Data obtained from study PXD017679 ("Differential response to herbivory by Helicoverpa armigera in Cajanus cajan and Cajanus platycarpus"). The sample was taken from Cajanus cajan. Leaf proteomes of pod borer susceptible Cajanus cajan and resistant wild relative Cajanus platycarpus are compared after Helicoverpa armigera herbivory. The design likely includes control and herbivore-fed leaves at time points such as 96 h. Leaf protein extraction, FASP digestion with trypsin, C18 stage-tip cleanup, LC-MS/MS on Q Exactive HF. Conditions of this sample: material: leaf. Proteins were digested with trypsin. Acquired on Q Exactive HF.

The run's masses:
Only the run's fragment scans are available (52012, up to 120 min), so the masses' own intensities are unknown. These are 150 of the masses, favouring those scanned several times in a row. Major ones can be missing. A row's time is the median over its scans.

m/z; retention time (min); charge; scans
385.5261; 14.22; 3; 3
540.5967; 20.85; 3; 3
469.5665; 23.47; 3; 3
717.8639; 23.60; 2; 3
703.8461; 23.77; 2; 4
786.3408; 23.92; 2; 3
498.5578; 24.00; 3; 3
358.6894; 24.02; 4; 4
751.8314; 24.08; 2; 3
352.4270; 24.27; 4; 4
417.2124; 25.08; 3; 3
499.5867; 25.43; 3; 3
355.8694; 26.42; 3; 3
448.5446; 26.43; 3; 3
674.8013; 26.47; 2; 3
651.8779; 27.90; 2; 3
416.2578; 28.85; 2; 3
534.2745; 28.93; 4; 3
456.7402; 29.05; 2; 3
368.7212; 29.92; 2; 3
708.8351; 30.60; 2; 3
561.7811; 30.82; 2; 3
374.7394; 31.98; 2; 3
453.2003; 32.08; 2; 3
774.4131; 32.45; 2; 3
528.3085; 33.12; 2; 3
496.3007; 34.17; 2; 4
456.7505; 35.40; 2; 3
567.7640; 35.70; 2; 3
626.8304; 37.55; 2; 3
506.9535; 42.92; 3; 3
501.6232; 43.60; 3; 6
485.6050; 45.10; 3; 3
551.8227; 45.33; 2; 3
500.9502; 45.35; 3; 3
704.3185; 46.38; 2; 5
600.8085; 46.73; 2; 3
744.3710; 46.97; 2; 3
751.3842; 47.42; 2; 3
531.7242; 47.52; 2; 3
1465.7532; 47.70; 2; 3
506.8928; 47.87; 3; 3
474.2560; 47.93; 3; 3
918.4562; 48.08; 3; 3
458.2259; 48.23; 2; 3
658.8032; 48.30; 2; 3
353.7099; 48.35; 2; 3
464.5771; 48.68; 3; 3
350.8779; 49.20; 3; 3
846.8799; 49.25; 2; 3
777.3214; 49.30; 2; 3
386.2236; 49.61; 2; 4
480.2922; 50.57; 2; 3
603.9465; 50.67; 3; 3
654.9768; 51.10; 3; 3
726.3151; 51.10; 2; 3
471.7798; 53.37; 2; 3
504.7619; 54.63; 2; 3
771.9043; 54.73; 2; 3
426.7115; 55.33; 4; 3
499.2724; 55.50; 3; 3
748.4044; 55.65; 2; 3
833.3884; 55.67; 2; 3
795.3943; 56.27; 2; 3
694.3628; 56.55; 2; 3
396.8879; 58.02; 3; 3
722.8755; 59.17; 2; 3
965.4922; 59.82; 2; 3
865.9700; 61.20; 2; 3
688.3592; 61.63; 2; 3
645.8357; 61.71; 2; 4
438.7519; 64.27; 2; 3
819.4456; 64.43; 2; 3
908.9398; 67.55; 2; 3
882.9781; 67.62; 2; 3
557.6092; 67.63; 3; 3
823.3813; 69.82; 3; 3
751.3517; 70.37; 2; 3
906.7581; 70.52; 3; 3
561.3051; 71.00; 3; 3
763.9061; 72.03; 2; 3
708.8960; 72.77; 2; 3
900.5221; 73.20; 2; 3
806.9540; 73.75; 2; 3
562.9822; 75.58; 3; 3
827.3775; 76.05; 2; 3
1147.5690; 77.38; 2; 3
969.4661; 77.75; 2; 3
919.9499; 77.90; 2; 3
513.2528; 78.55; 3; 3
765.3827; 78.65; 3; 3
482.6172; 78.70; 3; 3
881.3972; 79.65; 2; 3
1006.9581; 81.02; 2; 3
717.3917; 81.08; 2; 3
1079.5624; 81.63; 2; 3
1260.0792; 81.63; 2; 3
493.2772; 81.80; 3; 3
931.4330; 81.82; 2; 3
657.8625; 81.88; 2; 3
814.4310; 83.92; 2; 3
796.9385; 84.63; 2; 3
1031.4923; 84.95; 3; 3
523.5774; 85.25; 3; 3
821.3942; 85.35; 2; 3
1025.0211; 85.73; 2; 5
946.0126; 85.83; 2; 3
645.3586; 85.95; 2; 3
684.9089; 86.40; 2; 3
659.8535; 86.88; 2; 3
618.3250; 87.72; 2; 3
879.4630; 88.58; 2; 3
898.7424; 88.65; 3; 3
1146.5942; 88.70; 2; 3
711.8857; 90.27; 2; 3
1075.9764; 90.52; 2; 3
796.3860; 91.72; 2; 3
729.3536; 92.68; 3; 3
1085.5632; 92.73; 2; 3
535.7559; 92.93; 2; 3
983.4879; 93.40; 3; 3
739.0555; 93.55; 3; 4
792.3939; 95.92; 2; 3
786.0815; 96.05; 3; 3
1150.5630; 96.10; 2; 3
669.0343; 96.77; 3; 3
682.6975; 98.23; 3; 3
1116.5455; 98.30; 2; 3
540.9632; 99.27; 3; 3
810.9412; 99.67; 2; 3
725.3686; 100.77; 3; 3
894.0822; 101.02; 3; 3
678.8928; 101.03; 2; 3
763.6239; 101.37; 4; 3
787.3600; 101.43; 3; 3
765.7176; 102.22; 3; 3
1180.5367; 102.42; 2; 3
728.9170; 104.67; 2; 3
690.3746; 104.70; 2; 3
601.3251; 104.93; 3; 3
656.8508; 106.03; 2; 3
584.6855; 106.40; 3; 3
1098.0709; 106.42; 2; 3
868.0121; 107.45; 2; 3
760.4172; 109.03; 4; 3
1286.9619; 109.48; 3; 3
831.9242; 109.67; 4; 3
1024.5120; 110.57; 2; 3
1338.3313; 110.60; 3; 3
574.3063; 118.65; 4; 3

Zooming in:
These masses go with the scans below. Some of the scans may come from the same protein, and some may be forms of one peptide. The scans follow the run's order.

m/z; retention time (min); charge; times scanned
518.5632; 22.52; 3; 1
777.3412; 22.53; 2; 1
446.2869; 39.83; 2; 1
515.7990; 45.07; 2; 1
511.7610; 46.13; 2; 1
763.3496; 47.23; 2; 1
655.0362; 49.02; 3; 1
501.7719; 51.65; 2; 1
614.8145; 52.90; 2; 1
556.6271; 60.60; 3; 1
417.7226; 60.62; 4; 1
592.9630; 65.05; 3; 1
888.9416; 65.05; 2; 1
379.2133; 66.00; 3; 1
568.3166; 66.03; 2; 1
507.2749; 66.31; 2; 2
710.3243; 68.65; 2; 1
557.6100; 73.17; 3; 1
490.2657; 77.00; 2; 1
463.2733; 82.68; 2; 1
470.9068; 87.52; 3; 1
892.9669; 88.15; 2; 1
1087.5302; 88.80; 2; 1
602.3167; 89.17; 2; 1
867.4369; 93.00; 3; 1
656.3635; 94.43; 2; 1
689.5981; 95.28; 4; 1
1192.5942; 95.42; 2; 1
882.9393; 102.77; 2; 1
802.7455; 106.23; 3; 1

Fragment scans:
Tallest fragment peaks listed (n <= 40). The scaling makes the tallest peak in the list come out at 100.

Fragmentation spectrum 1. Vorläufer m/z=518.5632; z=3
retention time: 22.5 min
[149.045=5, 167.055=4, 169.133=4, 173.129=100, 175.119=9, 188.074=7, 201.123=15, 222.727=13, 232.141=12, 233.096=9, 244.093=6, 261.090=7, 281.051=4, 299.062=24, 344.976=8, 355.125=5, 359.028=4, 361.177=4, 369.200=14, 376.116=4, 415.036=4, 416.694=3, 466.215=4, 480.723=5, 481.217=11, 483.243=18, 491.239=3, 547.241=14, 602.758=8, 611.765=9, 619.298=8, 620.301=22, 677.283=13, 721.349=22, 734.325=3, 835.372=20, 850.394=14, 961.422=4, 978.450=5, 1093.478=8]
Marked peaks: 175.119 y1 +R, 232.141 y2 +G, 369.200 y3 +H, 483.243 y4 +N, 620.301 y5 +H, 721.349 y6 +T, 361.177 y6(2+), 850.394 y7 +E, 978.450 y8 +Q, 1093.478 y9 +D, 547.241 y9(2+), 611.765 y10(2+) +E, 677.283 y11(2+) +M, 201.123 b2 +SL, 466.215 y4-17, 416.694 y7-18(2+), 961.422 y8-17, 480.723 y8-18(2+), 481.217 y8-17(2+), 602.758 y10-18(2+), 173.129 a2, 233.096 int. ME-28, 244.093 int. DQ, 261.090 int. ME, 376.116 int. MED
Proposed sequence: SLMEDQETHNHGR (0.99)
Source protein: red chlorophyll catabolite reductase (KK1_006111, A0A151U2F9)

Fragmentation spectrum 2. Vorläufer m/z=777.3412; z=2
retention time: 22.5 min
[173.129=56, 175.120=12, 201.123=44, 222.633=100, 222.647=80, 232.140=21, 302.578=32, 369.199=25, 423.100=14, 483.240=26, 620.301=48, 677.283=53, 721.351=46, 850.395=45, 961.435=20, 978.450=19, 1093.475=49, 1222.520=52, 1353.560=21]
Same neutral mass as scan 1, in a different charge state and at about the same time. Recurring here: that scan's y3, y4, y5, y6, y7, y8, y9 and y11(2+).
Marked peaks: 175.120 y1 +R, 232.140 y2 +G, 369.199 y3 +H, 483.240 y4 +N, 620.301 y5 +H, 721.351 y6 +T, 850.395 y7 +E, 978.450 y8 +Q, 1093.475 y9 +D, 1222.520 y10 +E, 1353.560 y11 +M, 677.283 y11(2+), 201.123 b2 +SL, 173.129 a2
Proposed sequence: SLMEDQETHNHGR (0.99)
Source protein: red chlorophyll catabolite reductase (KK1_006111, A0A151U2F9)

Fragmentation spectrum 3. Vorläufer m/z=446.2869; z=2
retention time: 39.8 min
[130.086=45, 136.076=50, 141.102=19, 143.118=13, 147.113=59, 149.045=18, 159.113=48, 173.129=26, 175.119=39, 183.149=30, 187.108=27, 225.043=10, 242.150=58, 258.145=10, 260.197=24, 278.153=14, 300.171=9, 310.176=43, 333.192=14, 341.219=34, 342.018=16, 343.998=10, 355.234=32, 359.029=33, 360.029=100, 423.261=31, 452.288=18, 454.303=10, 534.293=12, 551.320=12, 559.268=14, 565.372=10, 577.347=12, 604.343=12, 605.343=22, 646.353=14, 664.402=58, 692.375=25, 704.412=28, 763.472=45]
Marked peaks: 147.113 y1 +K, 310.176 y2 +Y, 423.261 y3 +L, 551.320 y4 +Q, 664.402 y5 +L, 763.472 y6 +V, 130.086 y1-17, 534.293 y4-17, 452.288 b4-17, 565.372 b5-17, 341.219 int. VLQ, 355.234 int. LQL, 454.303 int. VLQL, 136.076 immonium Y
Proposed sequence: KVLQLYK (0.99)
Source protein: glutathione transferase (KK1_037027, A0A151RGJ3)

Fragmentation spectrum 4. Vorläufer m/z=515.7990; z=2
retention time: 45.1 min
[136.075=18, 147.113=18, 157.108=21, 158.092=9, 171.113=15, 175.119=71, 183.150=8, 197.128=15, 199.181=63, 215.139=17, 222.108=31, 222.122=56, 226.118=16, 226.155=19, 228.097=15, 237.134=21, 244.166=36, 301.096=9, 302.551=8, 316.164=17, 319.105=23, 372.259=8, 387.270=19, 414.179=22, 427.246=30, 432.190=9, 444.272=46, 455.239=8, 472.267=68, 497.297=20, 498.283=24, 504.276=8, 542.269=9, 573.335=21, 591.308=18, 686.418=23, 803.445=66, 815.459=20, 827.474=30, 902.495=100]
Marked peaks: 175.119 y1 +R, 387.270 y3 +VI, 573.335 y5 +AD, 686.418 y6 +L, 815.459 y7 +E, 902.495 y8 +S, 157.108 y1-18, 158.092 y1-17
Proposed sequence: KSELADVIR (0.98)
Source protein: Phosphoribosylaminoimidazole-succinocarboxamide synthase, chloroplastic (KK1_005243, A0A151U044)

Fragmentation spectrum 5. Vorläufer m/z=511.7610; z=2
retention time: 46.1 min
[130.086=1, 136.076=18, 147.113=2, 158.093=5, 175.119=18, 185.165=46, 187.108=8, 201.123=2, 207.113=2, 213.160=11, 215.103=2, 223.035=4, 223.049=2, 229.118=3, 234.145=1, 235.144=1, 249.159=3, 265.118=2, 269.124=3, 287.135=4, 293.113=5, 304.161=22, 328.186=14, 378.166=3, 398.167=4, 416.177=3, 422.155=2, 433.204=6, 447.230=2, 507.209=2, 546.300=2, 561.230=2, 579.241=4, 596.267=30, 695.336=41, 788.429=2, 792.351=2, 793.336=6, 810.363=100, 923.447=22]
Marked peaks: 175.119 y1 +R, 304.161 y2 +E, 433.204 y3 +E, 596.267 y4 +Y, 695.336 y5 +V, 810.363 y6 +D, 923.447 y7 +L, 213.160 b2 +VL, 328.186 b3 +D, 158.093 y1-17, 287.135 y2-17, 416.177 y3-17, 579.241 y4-17, 792.351 y6-18, 793.336 y6-17, 185.165 a2, 187.108 int. DV-28, 201.123 int. LD-28, 215.103 int. DV, 229.118 int. LD, 265.118 int. YE-28, 293.113 int. YE, 378.166 int. DVY, 422.155 int. YEE, 507.209 int. DVYE, 136.076 immonium Y
Proposed sequence: VLDVYEER (0.99)
Source protein: glutathione transferase (KK1_037027, A0A151RGJ3)

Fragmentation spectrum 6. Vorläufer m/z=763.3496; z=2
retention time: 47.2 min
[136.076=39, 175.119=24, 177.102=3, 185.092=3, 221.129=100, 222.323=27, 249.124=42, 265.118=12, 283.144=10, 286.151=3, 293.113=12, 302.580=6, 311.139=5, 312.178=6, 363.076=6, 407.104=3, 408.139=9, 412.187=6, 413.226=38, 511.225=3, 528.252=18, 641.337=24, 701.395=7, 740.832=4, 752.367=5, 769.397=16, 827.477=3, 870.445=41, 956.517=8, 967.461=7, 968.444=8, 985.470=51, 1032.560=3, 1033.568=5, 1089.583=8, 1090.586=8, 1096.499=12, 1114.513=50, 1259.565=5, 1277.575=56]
Marked peaks: 175.119 y1 +R, 312.178 y2 +H, 413.226 y3 +T, 528.252 y4 +D, 641.337 y5 +L, 769.397 y6 +Q, 870.445 y7 +T, 985.470 y8 +D, 1114.513 y9 +E, 1277.575 y10 +Y, 249.124 b2 +TF, 412.187 b3 +Y, 511.225 y4-17, 752.367 y6-17, 967.461 y8-18, 968.444 y8-17, 1096.499 y9-18, 1259.565 y10-18, 221.129 a2, 265.118 int. YE-28, 283.144 int. FY-28, 293.113 int. YE, 311.139 int. FY, 408.139 int. YED, 136.076 immonium Y
Proposed sequence: TFYEDTQLDTHR (0.99)
Source protein: red chlorophyll catabolite reductase (KK1_006111, A0A151U2F9)

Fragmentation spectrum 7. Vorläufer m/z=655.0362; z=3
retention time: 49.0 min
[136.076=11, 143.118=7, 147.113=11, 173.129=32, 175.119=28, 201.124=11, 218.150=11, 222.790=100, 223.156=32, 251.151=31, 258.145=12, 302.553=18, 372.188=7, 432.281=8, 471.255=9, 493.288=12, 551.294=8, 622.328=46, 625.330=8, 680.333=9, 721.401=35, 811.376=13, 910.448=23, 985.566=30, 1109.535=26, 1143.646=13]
Marked peaks: 147.113 y1 +K, 218.150 y2 +A, 432.281 y4 +TI, 985.566 y9, 493.288 y9(2+), 1143.646 y11 +SA, 251.151 b2 +HI, 551.294 b5 +VSN, 622.328 b6 +A, 721.401 b7 +V, 201.124 y2-17, 223.156 a2, 372.188 int. VSNA
Proposed sequence: HIVSNAVVSAPDKNVTIAK (0.99)
Source protein: Phosphoribosylaminoimidazole-succinocarboxamide synthase, chloroplastic (KK1_005243, A0A151U044)
Probably co-isolated: SLGAAVMYNQQK (2+), giving 258.145 b3, 680.333 y5, 811.376 y6, 910.448 y7, 1109.535 y10

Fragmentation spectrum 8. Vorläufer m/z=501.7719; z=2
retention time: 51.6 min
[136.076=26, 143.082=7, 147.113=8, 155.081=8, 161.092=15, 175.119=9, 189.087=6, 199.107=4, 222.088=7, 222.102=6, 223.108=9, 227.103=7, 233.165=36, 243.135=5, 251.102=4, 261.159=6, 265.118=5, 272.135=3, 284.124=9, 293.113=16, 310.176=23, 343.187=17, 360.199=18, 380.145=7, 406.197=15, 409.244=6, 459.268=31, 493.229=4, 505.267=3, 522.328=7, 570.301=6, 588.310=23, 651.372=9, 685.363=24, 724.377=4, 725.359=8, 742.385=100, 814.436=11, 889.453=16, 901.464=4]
Marked peaks: 175.119 y1 +R, 360.199 y3 +AN, 459.268 y4 +V, 588.310 y5 +E, 685.363 y6 +P, 343.187 y6(2+), 742.385 y7 +G, 889.453 y8 +F, 261.159 b2 +LF, 272.135 y2-17, 570.301 y5-18, 724.377 y7-18, 725.359 y7-17, 233.165 a2, 155.081 int. GP, 199.107 int. PE-28, 227.103 int. PE, 284.124 int. GPE
Proposed sequence: LFGPEVANR (0.99)
Source protein: red chlorophyll catabolite reductase (KK1_006111, A0A151U2F9)
Probably co-isolated: TSYELVYK (2+), giving 147.113 y1, 189.087 b2, 310.176 y2, 409.244 y3, 522.328 y4, 651.372 y5, 814.436 y6, 901.464 y7

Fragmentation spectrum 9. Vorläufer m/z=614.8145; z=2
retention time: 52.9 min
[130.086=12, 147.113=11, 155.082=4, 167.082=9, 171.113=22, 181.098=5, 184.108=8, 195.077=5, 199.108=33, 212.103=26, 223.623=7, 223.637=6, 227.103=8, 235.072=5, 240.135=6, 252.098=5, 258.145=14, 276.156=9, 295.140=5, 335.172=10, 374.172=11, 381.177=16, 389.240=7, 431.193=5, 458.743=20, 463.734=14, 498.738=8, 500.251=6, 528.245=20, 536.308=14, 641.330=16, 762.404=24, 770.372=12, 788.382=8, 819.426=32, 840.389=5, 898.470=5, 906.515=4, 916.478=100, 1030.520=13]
Marked peaks: 147.113 y1 +K, 276.156 y2 +E, 389.240 y3 +I, 536.308 y4 +F, 762.404 y6 +PE, 819.426 y7 +G, 916.478 y8 +P, 458.743 y8(2+), 1030.520 y9 +N, 199.108 b2 +TP, 840.389 b8, 130.086 y1-17, 258.145 y2-18, 898.470 y8-18, 181.098 b2-18, 295.140 b3-18, 171.113 a2, 155.082 int. PG, 184.108 int. PN-28, 212.103 int. PN, 227.103 int. PE, 374.172 int. PEF, 381.177 int. PGPE, 431.193 int. GPEF, 528.245 int. PGPEF, 641.330 int. PGPEFI
Proposed sequence: TPNPGPEFIEK (0.99)
Source protein: Apolipoprotein D (KK1_006004, A0A151U267)

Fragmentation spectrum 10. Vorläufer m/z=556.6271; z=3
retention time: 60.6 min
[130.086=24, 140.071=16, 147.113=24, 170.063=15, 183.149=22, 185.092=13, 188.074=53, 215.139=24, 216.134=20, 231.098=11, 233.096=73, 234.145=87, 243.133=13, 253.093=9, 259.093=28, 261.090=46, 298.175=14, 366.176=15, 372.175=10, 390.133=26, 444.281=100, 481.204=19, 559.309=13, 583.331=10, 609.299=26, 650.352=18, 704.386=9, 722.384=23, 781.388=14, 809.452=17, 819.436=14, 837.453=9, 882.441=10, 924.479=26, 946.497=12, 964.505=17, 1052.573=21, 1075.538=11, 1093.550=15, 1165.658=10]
Marked peaks: 147.113 y1 +K, 234.145 y2 +S, 444.281 y4 +PI, 559.309 y5 +D, 809.452 y7 +HL, 924.479 y8 +D, 1052.573 y9 +K, 1165.658 y10 +I, 583.331 y10(2+), 261.090 b2 +ME, 390.133 b3 +E, 130.086 y1-17, 216.134 y2-18, 233.096 a2, 215.139 int. EI-28, 231.098 int. EE-28, 243.133 int. EI, 253.093 int. DH, 259.093 int. EE, 298.175 int. PIS, 366.176 int. DHL, 372.175 int. EEI, 481.204 int. DHLD
Proposed sequence: MEEIIKDHLDPISK (0.99)
Source protein: red chlorophyll catabolite reductase (KK1_006111, A0A151U2F9)

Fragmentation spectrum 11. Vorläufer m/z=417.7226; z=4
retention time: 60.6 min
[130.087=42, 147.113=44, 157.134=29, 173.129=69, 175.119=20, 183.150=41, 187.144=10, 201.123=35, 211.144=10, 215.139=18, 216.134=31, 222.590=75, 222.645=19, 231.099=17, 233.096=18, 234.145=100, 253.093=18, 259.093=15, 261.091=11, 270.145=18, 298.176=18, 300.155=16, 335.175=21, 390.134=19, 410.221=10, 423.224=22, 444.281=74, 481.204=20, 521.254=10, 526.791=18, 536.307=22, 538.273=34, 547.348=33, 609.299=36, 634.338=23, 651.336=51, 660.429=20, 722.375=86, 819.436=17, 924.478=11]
Same neutral mass as scan 10, in a different charge state and at about the same time. The peaks in common include that scan's b2, b3, y1, y2, y4 and y8.
Marked peaks: 147.113 y1 +K, 234.145 y2 +S, 444.281 y4 +PI, 222.645 y4(2+), 924.478 y8, 526.791 y9(2+) +K, 261.091 b2 +ME, 390.134 b3 +E, 130.087 y1-17, 216.134 y2-18, 233.096 a2, 298.176 int. PIS, 481.204 int. DHLD
Proposed sequence: MEEIIKDHLDPISK (0.99)
Source protein: red chlorophyll catabolite reductase (KK1_006111, A0A151U2F9)

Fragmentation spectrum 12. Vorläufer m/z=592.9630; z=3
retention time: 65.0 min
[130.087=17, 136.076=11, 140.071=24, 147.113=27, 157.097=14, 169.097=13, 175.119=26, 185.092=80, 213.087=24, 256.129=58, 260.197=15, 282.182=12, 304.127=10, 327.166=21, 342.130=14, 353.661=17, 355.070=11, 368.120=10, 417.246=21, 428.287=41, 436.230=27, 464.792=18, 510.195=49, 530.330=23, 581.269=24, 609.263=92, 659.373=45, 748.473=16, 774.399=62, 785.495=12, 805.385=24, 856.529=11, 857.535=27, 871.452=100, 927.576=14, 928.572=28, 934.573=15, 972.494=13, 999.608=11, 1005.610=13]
Marked peaks: 175.119 y1 +R, 417.246 y3 +IE, 530.330 y4 +I, 659.373 y5 +E, 774.399 y6 +D, 871.452 y7 +P, 436.230 y7(2+), 972.494 y8 +T, 510.195 b5, 609.263 b6 +V, 353.661 b7(2+) +P, 805.385 b8 +V, 581.269 a6, 185.092 int. PD-28, 213.087 int. PD, 342.130 int. PDE, 368.120 int. DHD
Proposed sequence: AADHDVPVTPDEIIER (0.99)
Source protein: Phosphoribosylaminoimidazole-succinocarboxamide synthase, chloroplastic (KK1_005243, A0A151U044)

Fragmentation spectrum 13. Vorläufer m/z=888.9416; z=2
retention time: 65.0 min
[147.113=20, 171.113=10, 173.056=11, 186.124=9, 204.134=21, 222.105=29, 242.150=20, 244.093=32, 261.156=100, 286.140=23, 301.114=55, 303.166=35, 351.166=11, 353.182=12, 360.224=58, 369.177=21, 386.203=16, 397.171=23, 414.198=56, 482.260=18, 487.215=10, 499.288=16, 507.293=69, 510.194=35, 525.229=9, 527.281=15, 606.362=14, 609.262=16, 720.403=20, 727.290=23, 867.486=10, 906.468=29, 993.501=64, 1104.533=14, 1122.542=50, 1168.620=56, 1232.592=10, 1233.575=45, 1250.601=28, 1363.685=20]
Marked peaks: 1168.620 y10, 510.194 b5, 609.262 b6 +V, 527.281 y9-18(2+)
Proposed sequence: AADHDVPVTPDEIIER (0.60); anything else (0.40)
Source protein: Phosphoribosylaminoimidazole-succinocarboxamide synthase, chloroplastic (KK1_005243, A0A151U044), if the peptide is right

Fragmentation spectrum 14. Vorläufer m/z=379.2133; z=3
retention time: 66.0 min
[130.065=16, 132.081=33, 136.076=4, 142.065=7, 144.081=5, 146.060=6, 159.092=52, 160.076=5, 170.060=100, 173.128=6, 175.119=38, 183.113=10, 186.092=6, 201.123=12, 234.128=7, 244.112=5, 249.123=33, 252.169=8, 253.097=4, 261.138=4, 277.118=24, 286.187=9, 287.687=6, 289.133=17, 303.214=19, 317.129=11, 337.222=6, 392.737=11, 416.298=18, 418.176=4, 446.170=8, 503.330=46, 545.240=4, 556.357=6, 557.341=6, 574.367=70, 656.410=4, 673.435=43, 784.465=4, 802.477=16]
Marked peaks: 175.119 y1 +R, 303.214 y2 +K, 416.298 y3 +L, 503.330 y4 +S, 252.169 y4(2+), 574.367 y5 +A, 287.687 y5(2+), 673.435 y6 +V, 337.222 y6(2+), 802.477 y7 +E, 286.187 y2-17, 556.357 y5-18, 557.341 y5-17, 656.410 y6-17, 784.465 y7-18, 392.737 y7-18(2+), 173.128 int. SL-28, 183.113 int. SL-18, 201.123 int. SL, 249.123 int. FE-28, 277.118 int. FE, 159.092 immonium W
Proposed sequence: WFEVASLKR (0.99)
Source protein: Apolipoprotein D (KK1_006004, A0A151U267)

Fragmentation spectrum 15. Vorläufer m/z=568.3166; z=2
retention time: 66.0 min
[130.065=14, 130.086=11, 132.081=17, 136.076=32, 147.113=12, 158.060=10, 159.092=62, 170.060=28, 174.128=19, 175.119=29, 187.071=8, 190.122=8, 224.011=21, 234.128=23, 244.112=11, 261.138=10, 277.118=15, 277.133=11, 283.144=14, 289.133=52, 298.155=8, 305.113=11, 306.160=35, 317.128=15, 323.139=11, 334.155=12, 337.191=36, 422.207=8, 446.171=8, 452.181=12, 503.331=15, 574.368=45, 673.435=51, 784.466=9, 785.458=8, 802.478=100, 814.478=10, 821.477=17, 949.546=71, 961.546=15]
Same neutral mass as scan 14, at another charge and at about the same time. Recurring here: that scan's y1, y4, y5, y6 and y7.
Marked peaks: 175.119 y1 +R, 503.331 y4 +SLK, 574.368 y5 +A, 673.435 y6 +V, 802.478 y7 +E, 949.546 y8 +F, 334.155 b2 +WF, 784.466 y7-18, 785.458 y7-17, 306.160 a2, 277.118 int. FE, 159.092 immonium W
Proposed sequence: WFEVASLKR (0.99)
Source protein: Apolipoprotein D (KK1_006004, A0A151U267)

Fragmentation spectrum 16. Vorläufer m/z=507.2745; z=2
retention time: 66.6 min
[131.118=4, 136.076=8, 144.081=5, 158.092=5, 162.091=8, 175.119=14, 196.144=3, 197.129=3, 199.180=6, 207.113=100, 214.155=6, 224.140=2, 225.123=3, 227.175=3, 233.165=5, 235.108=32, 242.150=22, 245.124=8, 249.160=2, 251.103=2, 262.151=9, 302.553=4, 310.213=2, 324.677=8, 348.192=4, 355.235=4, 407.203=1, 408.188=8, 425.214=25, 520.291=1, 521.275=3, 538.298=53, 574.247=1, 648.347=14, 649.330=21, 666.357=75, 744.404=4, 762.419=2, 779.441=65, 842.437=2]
Marked peaks: 175.119 y1 +R, 262.151 y2 +S, 425.214 y3 +Y, 538.298 y4 +I, 666.357 y5 +Q, 779.441 y6 +I, 235.108 b2 +SF, 348.192 b3 +I, 158.092 y1-17, 245.124 y2-17, 407.203 y3-18, 408.188 y3-17, 520.291 y4-18, 521.275 y4-17, 648.347 y5-18, 649.330 y5-17, 324.677 y5-18(2+), 762.419 y6-17, 207.113 a2, 214.155 int. IQ-28, 242.150 int. IQ, 251.103 int. YS, 355.235 int. IQI, 136.076 immonium Y
Proposed sequence: SFIQIYSR (0.99)
Source protein: Apolipoprotein D (KK1_006004, A0A151U267)

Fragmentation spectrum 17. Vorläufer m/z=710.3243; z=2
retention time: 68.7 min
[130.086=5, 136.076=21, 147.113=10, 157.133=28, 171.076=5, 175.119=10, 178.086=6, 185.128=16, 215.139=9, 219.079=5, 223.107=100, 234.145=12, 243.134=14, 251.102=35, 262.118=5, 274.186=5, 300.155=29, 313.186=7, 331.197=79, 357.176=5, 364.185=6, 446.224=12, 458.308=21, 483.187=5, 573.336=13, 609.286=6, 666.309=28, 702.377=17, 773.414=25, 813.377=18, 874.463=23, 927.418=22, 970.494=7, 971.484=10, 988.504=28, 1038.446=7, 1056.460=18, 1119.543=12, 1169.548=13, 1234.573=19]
Marked peaks: 147.113 y1 +K, 234.145 y2 +S, 331.197 y3 +P, 446.224 y4 +D, 609.286 y5 +Y, 666.309 y6 +G, 813.377 y7 +F, 927.418 y8 +N, 1056.460 y9 +E, 1169.548 y10 +L, 251.102 b2 +SY, 364.185 b3 +L, 130.086 y1-17, 313.186 y3-18, 1038.446 y9-18, 223.107 a2, 215.139 int. LE-28, 243.134 int. LE, 262.118 int. NF, 357.176 int. LEN, 483.187 int. FGYD, 136.076 immonium Y
Proposed sequence: SYLENFGYDPSK (0.99)
Source protein: Apolipoprotein D (KK1_006004, A0A151U267)
Probably co-isolated: ALDMNTAEDAIVR (2+), giving 175.119 y1, 185.128 b2, 274.186 y2, 300.155 b3, 458.308 y4, 573.336 y5, 702.377 y6, 773.414 y7, 874.463 y8, 988.504 y9, 1119.543 y10, 1234.573 y11

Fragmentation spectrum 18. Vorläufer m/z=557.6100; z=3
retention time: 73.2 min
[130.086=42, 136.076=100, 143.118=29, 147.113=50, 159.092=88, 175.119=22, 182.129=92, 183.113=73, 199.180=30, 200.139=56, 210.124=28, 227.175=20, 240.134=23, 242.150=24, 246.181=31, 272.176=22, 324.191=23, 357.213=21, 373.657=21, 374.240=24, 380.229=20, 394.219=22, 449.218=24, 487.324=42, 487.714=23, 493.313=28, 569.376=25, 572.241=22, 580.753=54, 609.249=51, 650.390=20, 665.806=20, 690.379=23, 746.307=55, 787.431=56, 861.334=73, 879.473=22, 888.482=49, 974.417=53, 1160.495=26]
Marked peaks: 147.113 y1 +K, 449.218 y4 +AC[Carbamidomethyl]A, 609.249 y5 +C[Carbamidomethyl], 746.307 y6 +H, 373.657 y6(2+), 861.334 y7 +D, 974.417 y8 +L, 487.714 y8(2+), 1160.495 y9 +W, 580.753 y9(2+), 665.806 y11(2+) +GI, 130.086 y1-17, 572.241 y9-17(2+), 210.124 b2-18, 324.191 b3-17, 380.229 b4-18, 493.313 b5-18, 200.139 a2, 159.092 immonium W
Proposed sequence: QVLGIWLDHC[Carbamidomethyl]AC[Carbamidomethyl]AK (0.99)
Source protein: red chlorophyll catabolite reductase (KK1_006111, A0A151U2F9)

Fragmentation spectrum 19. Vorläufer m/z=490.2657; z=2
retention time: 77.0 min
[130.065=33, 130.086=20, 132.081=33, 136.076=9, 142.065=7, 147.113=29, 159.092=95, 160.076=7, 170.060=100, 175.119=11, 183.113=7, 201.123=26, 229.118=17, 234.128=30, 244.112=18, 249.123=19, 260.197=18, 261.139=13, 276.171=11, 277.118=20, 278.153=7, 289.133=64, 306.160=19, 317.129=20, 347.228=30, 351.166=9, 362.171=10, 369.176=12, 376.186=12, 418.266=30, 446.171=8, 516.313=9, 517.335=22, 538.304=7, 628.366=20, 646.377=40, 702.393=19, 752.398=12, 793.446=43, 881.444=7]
Against scan 14, the neutral mass is about 156.10 Da lighter. Shifted by that mass: that scan's y2 to 147.113 (y1 here), y3 to 260.197 (y2 here), y4 to 347.228 (y3 here), y5 to 418.266 (y4 here), y6 to 517.335 (y5 here).
Marked peaks: 147.113 y1 +K, 260.197 y2 +L, 347.228 y3 +S, 418.266 y4 +A, 517.335 y5 +V, 646.377 y6 +E, 793.446 y7 +F, 130.086 y1-17, 201.123 y4-17(2+), 628.366 y6-18, 306.160 a2, 229.118 int. EV, 249.123 int. FE-28, 277.118 int. FE, 376.186 int. FEV, 159.092 immonium W
Proposed sequence: WFEVASLK (0.99)
Source protein: Apolipoprotein D (KK1_006004, A0A151U267)

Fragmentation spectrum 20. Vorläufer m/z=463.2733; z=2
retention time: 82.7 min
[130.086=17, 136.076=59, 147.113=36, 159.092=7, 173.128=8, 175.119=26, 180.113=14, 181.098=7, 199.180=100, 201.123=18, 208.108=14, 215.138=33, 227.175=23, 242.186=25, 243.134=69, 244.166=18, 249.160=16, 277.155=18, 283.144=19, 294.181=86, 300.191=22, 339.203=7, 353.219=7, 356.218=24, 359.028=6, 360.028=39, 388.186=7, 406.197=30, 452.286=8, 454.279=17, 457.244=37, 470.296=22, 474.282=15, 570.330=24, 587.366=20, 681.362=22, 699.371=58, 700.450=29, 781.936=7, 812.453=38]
Marked peaks: 147.113 y1 +K, 294.181 y2 +F, 457.244 y3 +Y, 570.330 y4 +L, 699.371 y5 +E, 812.453 y6 +L, 227.175 b2 +LL, 356.218 b3 +E, 130.086 y1-17, 277.155 y2-17, 681.362 y5-18, 199.180 a2, 215.138 int. LE-28, 243.134 int. LE, 388.186 int. ELY-18, 406.197 int. ELY, 136.076 immonium Y
Proposed sequence: LLELYFK (0.99)
Source protein: Apolipoprotein D (KK1_006004, A0A151U267)

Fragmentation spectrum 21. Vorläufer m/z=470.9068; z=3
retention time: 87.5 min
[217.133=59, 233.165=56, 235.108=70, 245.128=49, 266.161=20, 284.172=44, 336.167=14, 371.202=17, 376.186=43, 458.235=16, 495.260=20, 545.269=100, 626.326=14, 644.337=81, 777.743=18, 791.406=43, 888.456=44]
Marked peaks: 284.172 y2 +HK, 371.202 y3 +S, 458.235 y4 +S, 545.269 y5 +S, 644.337 y6 +V, 791.406 y7 +F, 888.456 y8 +P, 376.186 b3 +FLD, 266.161 y2-18, 626.326 y6-18, 233.165 a2, 217.133 int. FP-28, 245.128 int. FP
Proposed sequence: FLDFPFVSSSHK (0.99)
Source protein: red chlorophyll catabolite reductase (KK1_006111, A0A151U2F9)

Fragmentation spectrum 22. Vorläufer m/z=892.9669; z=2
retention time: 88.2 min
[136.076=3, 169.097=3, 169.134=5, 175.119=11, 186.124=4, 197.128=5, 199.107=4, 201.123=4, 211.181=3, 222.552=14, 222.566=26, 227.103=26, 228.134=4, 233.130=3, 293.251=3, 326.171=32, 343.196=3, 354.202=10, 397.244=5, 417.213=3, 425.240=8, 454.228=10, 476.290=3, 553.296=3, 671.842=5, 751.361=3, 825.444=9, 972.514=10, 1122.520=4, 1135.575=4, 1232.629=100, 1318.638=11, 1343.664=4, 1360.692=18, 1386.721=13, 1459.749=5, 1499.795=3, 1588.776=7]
Marked peaks: 175.119 y1 +R, 825.444 y7, 972.514 y8 +F, 1135.575 y9 +Y, 1232.629 y10 +P, 1360.692 y11 +Q, 1459.749 y12 +V, 197.128 b2 +VP, 326.171 b3 +E, 425.240 b4 +V, 553.296 b5 +Q, 1343.664 y11-17, 671.842 y11-18(2+), 169.134 a2, 397.244 a4, 199.107 int. PE-28, 201.123 int. SL, 227.103 int. PE, 228.134 int. VQ, 454.228 int. PEVQ, 136.076 immonium Y
Proposed sequence: VPEVQPYFSSSLYIR (0.99)
Source protein: red chlorophyll catabolite reductase (KK1_006111, A0A151U2F9)

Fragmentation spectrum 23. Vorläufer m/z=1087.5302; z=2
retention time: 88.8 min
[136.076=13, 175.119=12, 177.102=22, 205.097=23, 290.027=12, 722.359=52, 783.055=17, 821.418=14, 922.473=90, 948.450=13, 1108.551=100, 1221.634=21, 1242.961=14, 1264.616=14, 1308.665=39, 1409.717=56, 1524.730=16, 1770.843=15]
Marked peaks: 175.119 y1 +R, 722.359 y6, 821.418 y7 +V, 922.473 y8 +T, 1108.551 y9 +W, 1221.634 y10 +L, 1308.665 y11 +S, 1409.717 y12 +T, 1524.730 y13 +D, 205.097 b2 +GF, 177.102 a2, 136.076 immonium Y
Proposed sequence: GFVTGSTDTSLWTVYNNGVR (0.99)
Source protein: Phosphoribosylaminoimidazole-succinocarboxamide synthase, chloroplastic (KK1_005243, A0A151U044)

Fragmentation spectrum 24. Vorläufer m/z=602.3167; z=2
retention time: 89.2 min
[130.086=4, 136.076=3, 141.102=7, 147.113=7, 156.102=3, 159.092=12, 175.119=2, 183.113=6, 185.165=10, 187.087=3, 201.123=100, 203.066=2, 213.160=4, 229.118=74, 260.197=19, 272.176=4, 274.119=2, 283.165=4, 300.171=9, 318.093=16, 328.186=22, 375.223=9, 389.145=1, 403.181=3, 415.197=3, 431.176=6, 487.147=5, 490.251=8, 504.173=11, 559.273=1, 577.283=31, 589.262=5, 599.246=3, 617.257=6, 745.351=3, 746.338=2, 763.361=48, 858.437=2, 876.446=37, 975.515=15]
Marked peaks: 147.113 y1 +K, 260.197 y2 +L, 375.223 y3 +D, 490.251 y4 +D, 577.283 y5 +S, 763.361 y6 +W, 876.446 y7 +L, 975.515 y8 +V, 229.118 b2 +DL, 328.186 b3 +V, 130.086 y1-17, 559.273 y5-18, 745.351 y6-18, 746.338 y6-17, 858.437 y7-18, 201.123 a2, 185.165 int. LV-28, 203.066 int. SD, 213.160 int. LV, 272.176 int. LW-28, 274.119 int. WS, 300.171 int. LW, 318.093 int. SDD, 389.145 int. WSD, 431.176 int. SDDL, 504.173 int. WSDD, 159.092 immonium W
Proposed sequence: DLVLWSDDLK (0.99)
Source protein: red chlorophyll catabolite reductase (KK1_006111, A0A151U2F9)

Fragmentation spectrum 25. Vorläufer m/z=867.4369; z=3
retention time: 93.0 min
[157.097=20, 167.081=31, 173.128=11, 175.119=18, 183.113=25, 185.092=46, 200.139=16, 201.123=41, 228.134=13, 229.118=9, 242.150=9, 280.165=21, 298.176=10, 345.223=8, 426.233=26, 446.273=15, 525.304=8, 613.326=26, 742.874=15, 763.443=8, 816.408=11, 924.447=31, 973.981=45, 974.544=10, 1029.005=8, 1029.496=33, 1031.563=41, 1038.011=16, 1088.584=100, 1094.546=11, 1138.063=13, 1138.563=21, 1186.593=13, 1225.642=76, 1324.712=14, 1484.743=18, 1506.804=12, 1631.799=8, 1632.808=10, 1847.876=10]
Marked peaks: 175.119 y1 +R, 345.223 y3 +GI, 446.273 y4 +T, 763.443 y7 +GFI, 974.544 y9 +PN, 1031.563 y10 +G, 1088.584 y11 +G, 1225.642 y12 +H, 613.326 y12(2+), 1324.712 y13 +V, 1484.743 y14 +C[Carbamidomethyl], 742.874 y14(2+), 1631.799 y15 +F, 816.408 y15(2+), 1847.876 y17 +DT, 924.447 y17(2+), 973.981 y18(2+) +V, 1038.011 y19(2+) +Q, 1094.546 y20(2+) +I, 1138.063 y21(2+) +S, 1186.593 y22(2+) +P, 229.118 b2 +EV, 1029.005 y19-18(2+), 1029.496 y19-17(2+), 201.123 a2, 298.176 a3, 157.097 int. PS-28, 167.081 int. PS-18, 185.092 int. PS, 200.139 int. QV-28, 228.134 int. QV, 242.150 int. IQ, 426.233 int. PSIQ, 525.304 int. PSIQV, 1138.563 y21(2+) 13C, 1632.808 y15 13C
Proposed sequence: EVPSIQVDTFC[Carbamidomethyl]VHGGPNGFITGIR (0.99)
Source protein: Apolipoprotein D (KK1_006004, A0A151U267)

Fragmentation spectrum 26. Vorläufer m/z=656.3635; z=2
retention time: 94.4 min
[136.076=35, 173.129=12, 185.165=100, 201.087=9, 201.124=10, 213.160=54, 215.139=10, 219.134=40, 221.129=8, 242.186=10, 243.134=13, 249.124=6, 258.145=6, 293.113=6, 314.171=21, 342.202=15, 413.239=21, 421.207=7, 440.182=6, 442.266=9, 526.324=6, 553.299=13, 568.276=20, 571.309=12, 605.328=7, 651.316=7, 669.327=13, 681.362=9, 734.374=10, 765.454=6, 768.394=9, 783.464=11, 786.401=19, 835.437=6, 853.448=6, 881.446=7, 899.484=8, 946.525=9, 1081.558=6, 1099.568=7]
Marked peaks: 219.134 y2 +TV, 786.401 y6, 899.484 y7 +I, 1099.568 y9 +EA, 213.160 b2 +VL, 342.202 b3 +E, 413.239 b4 +A, 526.324 b5 +I, 783.464 b7 +KE, 946.525 b8 +Y, 201.124 y2-18, 768.394 y6-18, 1081.558 y9-18, 765.454 b7-18, 185.165 a2, 201.087 int. EA, 215.139 int. LE-28, 221.129 int. FT-28, 242.186 int. IK, 243.134 int. LE, 249.124 int. FT, 258.145 int. KE, 293.113 int. EY, 314.171 int. LEA, 421.207 int. KEY, 440.182 int. EYF, 442.266 int. EAIK, 568.276 int. KEYF, 136.076 immonium Y
Proposed sequence: VLEAIKEYFTV (0.99)
Source protein: red chlorophyll catabolite reductase (KK1_006111, A0A151U2F9)

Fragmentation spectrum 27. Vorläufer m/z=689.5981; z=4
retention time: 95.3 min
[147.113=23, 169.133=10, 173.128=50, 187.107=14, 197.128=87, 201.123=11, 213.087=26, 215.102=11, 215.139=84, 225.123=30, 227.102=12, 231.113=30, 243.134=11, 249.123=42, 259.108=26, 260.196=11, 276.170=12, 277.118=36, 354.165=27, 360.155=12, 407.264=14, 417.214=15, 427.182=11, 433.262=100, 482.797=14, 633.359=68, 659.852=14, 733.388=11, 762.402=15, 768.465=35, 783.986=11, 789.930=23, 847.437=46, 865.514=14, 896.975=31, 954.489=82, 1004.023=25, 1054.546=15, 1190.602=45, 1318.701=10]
Marked peaks: 147.113 y1 +K, 260.196 y2 +L, 407.264 y3 +F, 633.359 y5 +PE, 762.402 y6 +E, 1190.602 y10, 1318.701 y11 +K, 659.852 y11(2+), 733.388 y12(2+) +F, 789.930 y13(2+) +L, 847.437 y14(2+) +D, 896.975 y15(2+) +V, 954.489 y16(2+) +D, 1004.023 y17(2+) +V, 1054.546 y18(2+) +T, 243.134 b2 +EI, 225.123 b2-18, 354.165 b3-18, 215.139 a2, 173.128 int. TV-28, 187.107 int. VD-28, 201.123 int. TV, 215.102 int. VD, 227.102 int. EP, 249.123 int. EF-28, 259.108 int. EF-18, 276.170 int. FK, 277.118 int. EF
Proposed sequence: EIEFETVDVDLFKGENKEPEFLK (0.99)
Source protein: glutathione transferase (KK1_037027, A0A151RGJ3)

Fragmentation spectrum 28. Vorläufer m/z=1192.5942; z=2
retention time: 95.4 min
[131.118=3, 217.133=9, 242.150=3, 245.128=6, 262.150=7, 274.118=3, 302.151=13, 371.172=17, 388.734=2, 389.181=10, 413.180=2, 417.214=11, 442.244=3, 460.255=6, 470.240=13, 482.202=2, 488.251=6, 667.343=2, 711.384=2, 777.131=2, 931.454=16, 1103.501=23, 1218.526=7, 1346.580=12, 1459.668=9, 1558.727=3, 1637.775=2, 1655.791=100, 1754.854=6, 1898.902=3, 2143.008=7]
Marked peaks: 262.150 y2 +SR, 667.343 y5 +LYE, 931.454 y7 +YT, 1103.501 y9 +GD, 1218.526 y10 +D, 1346.580 y11 +Q, 1459.668 y12 +I, 1558.727 y13 +V, 1655.791 y14 +P, 1754.854 y15 +V, 1898.902 y17 +GS, 2143.008 y19 +PF, 242.150 b2 +LQ, 245.128 y2-17, 1637.775 y14-18, 711.384 b7-18, 302.151 int. PFG, 389.181 int. PFGS, 488.251 int. PFGSV
Proposed sequence: LQPFGSVPVIQDGDYTLYESR (0.99)
Source protein: glutathione transferase (KK1_037027, A0A151RGJ3)

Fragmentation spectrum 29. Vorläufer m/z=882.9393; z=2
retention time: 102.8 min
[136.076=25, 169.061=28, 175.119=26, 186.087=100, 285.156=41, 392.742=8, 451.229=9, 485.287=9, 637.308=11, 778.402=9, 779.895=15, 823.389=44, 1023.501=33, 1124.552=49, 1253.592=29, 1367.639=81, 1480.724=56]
Marked peaks: 175.119 y1 +R, 451.229 y3 +FQ[Deamidated], 637.308 y4 +W, 823.389 y5 +W, 1023.501 y7 +SL, 1124.552 y8 +T, 1253.592 y9 +E, 1367.639 y10 +N, 1480.724 y11 +L, 186.087 b2 +GQ, 285.156 b3 +V, 169.061 b2-17
Proposed sequence: GQVLNETSLWWFQ[Deamidated]R (0.98)
Source protein: Phosphoribosylaminoimidazole-succinocarboxamide synthase, chloroplastic (KK1_005243, A0A151U044)

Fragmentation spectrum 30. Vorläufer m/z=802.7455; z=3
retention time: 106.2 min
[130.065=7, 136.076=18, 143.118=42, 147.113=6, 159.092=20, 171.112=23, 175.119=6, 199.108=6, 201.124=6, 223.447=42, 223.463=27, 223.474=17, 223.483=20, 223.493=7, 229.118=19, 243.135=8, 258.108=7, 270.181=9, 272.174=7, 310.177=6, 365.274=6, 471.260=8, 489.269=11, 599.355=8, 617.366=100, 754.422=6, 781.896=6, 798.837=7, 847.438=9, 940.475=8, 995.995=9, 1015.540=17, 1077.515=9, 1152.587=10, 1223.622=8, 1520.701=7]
Marked peaks: 147.113 y1 +K, 310.177 y2 +Y, 617.366 y5 +PPI, 754.422 y6 +H, 1015.540 y8 +NF, 1152.587 y9 +H, 1223.622 y10 +A, 847.438 y14(2+), 940.475 y15(2+) +W, 171.112 b2 +GL, 270.181 b3 +V, 781.896 y13-18(2+), 995.995 y16-17(2+), 143.118 a2, 201.124 int. VE-28, 229.118 int. VE, 243.135 int. LE, 258.108 int. EQ, 471.260 int. PPIY, 136.076 immonium Y, 159.092 immonium W
Proposed sequence: GLVEQWLEVEAHNFHPPIYK (0.99)
Source protein: glutathione transferase (KK1_037027, A0A151RGJ3)

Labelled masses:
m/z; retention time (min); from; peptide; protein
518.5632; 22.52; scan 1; SLMEDQETHNHGR; red chlorophyll catabolite reductase (A0A151U2F9)
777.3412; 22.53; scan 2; SLMEDQETHNHGR; red chlorophyll catabolite reductase (A0A151U2F9)
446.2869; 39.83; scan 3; KVLQLYK; glutathione transferase (A0A151RGJ3)
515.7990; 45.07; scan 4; KSELADVIR; Phosphoribosylaminoimidazole-succinocarboxamide synthase, chloroplastic (A0A151U044)
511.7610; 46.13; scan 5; VLDVYEER; glutathione transferase (A0A151RGJ3)
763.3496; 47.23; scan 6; TFYEDTQLDTHR; red chlorophyll catabolite reductase (A0A151U2F9)
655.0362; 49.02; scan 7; HIVSNAVVSAPDKNVTIAK; Phosphoribosylaminoimidazole-succinocarboxamide synthase, chloroplastic (A0A151U044)
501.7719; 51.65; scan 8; LFGPEVANR; red chlorophyll catabolite reductase (A0A151U2F9)
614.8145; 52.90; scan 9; TPNPGPEFIEK; Apolipoprotein D (A0A151U267)
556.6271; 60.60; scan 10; MEEIIKDHLDPISK; red chlorophyll catabolite reductase (A0A151U2F9)
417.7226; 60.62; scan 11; MEEIIKDHLDPISK; red chlorophyll catabolite reductase (A0A151U2F9)
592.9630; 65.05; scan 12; AADHDVPVTPDEIIER; Phosphoribosylaminoimidazole-succinocarboxamide synthase, chloroplastic (A0A151U044)
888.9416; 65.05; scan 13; AADHDVPVTPDEIIER (uncertain); Phosphoribosylaminoimidazole-succinocarboxamide synthase, chloroplastic (A0A151U044), if the peptide is right
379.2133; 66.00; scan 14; WFEVASLKR; Apolipoprotein D (A0A151U267)
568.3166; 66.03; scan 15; WFEVASLKR; Apolipoprotein D (A0A151U267)
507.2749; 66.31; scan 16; SFIQIYSR; Apolipoprotein D (A0A151U267)
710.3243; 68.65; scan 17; SYLENFGYDPSK; Apolipoprotein D (A0A151U267)
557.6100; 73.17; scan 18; QVLGIWLDHC[Carbamidomethyl]AC[Carbamidomethyl]AK; red chlorophyll catabolite reductase (A0A151U2F9)
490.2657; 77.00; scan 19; WFEVASLK; Apolipoprotein D (A0A151U267)
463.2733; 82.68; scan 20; LLELYFK; Apolipoprotein D (A0A151U267)
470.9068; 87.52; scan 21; FLDFPFVSSSHK; red chlorophyll catabolite reductase (A0A151U2F9)
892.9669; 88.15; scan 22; VPEVQPYFSSSLYIR; red chlorophyll catabolite reductase (A0A151U2F9)
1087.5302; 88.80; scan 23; GFVTGSTDTSLWTVYNNGVR; Phosphoribosylaminoimidazole-succinocarboxamide synthase, chloroplastic (A0A151U044)
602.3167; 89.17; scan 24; DLVLWSDDLK; red chlorophyll catabolite reductase (A0A151U2F9)
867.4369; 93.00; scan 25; EVPSIQVDTFC[Carbamidomethyl]VHGGPNGFITGIR; Apolipoprotein D (A0A151U267)
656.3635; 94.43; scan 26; VLEAIKEYFTV; red chlorophyll catabolite reductase (A0A151U2F9)
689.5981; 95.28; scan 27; EIEFETVDVDLFKGENKEPEFLK; glutathione transferase (A0A151RGJ3)
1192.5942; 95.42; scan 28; LQPFGSVPVIQDGDYTLYESR; glutathione transferase (A0A151RGJ3)
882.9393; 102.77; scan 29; GQVLNETSLWWFQ[Deamidated]R; Phosphoribosylaminoimidazole-succinocarboxamide synthase, chloroplastic (A0A151U044)
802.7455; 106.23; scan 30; GLVEQWLEVEAHNFHPPIYK; glutathione transferase (A0A151RGJ3)

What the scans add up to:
- Scans 1, 2, 6, 8, 10, 11, 18, 21, 22, 24 and 26: 9 peptides of red chlorophyll catabolite reductase (KK1_006111, A0A151U2F9). These scans cover residues 35-47, 50-61, 172-193, 199-213, 235-262 and 296-315 of its 315 residues.
- Scans 3, 5, 27, 28 and 30: 5 peptides of glutathione transferase (KK1_037027, A0A151RGJ3). These scans cover residues 24-67, 93-112, 142-149 and 206-212 of its 215 residues.
- Scans 4, 7, 12, 23 and 29: 5 peptides of Phosphoribosylaminoimidazole-succinocarboxamide synthase, chloroplastic (KK1_005243, A0A151U044). These scans cover residues 71-79, 139-152, 155-173, 186-205 and 233-248 of its 335 residues. Scan 13 may belong here too.
- Scans 9, 14, 15, 16, 17, 19, 20 and 25: 7 peptides of Apolipoprotein D (KK1_006004, A0A151U267). These scans cover residues 122-130, 152-175, 238-256, 259-270 and 327-333 of its 333 residues.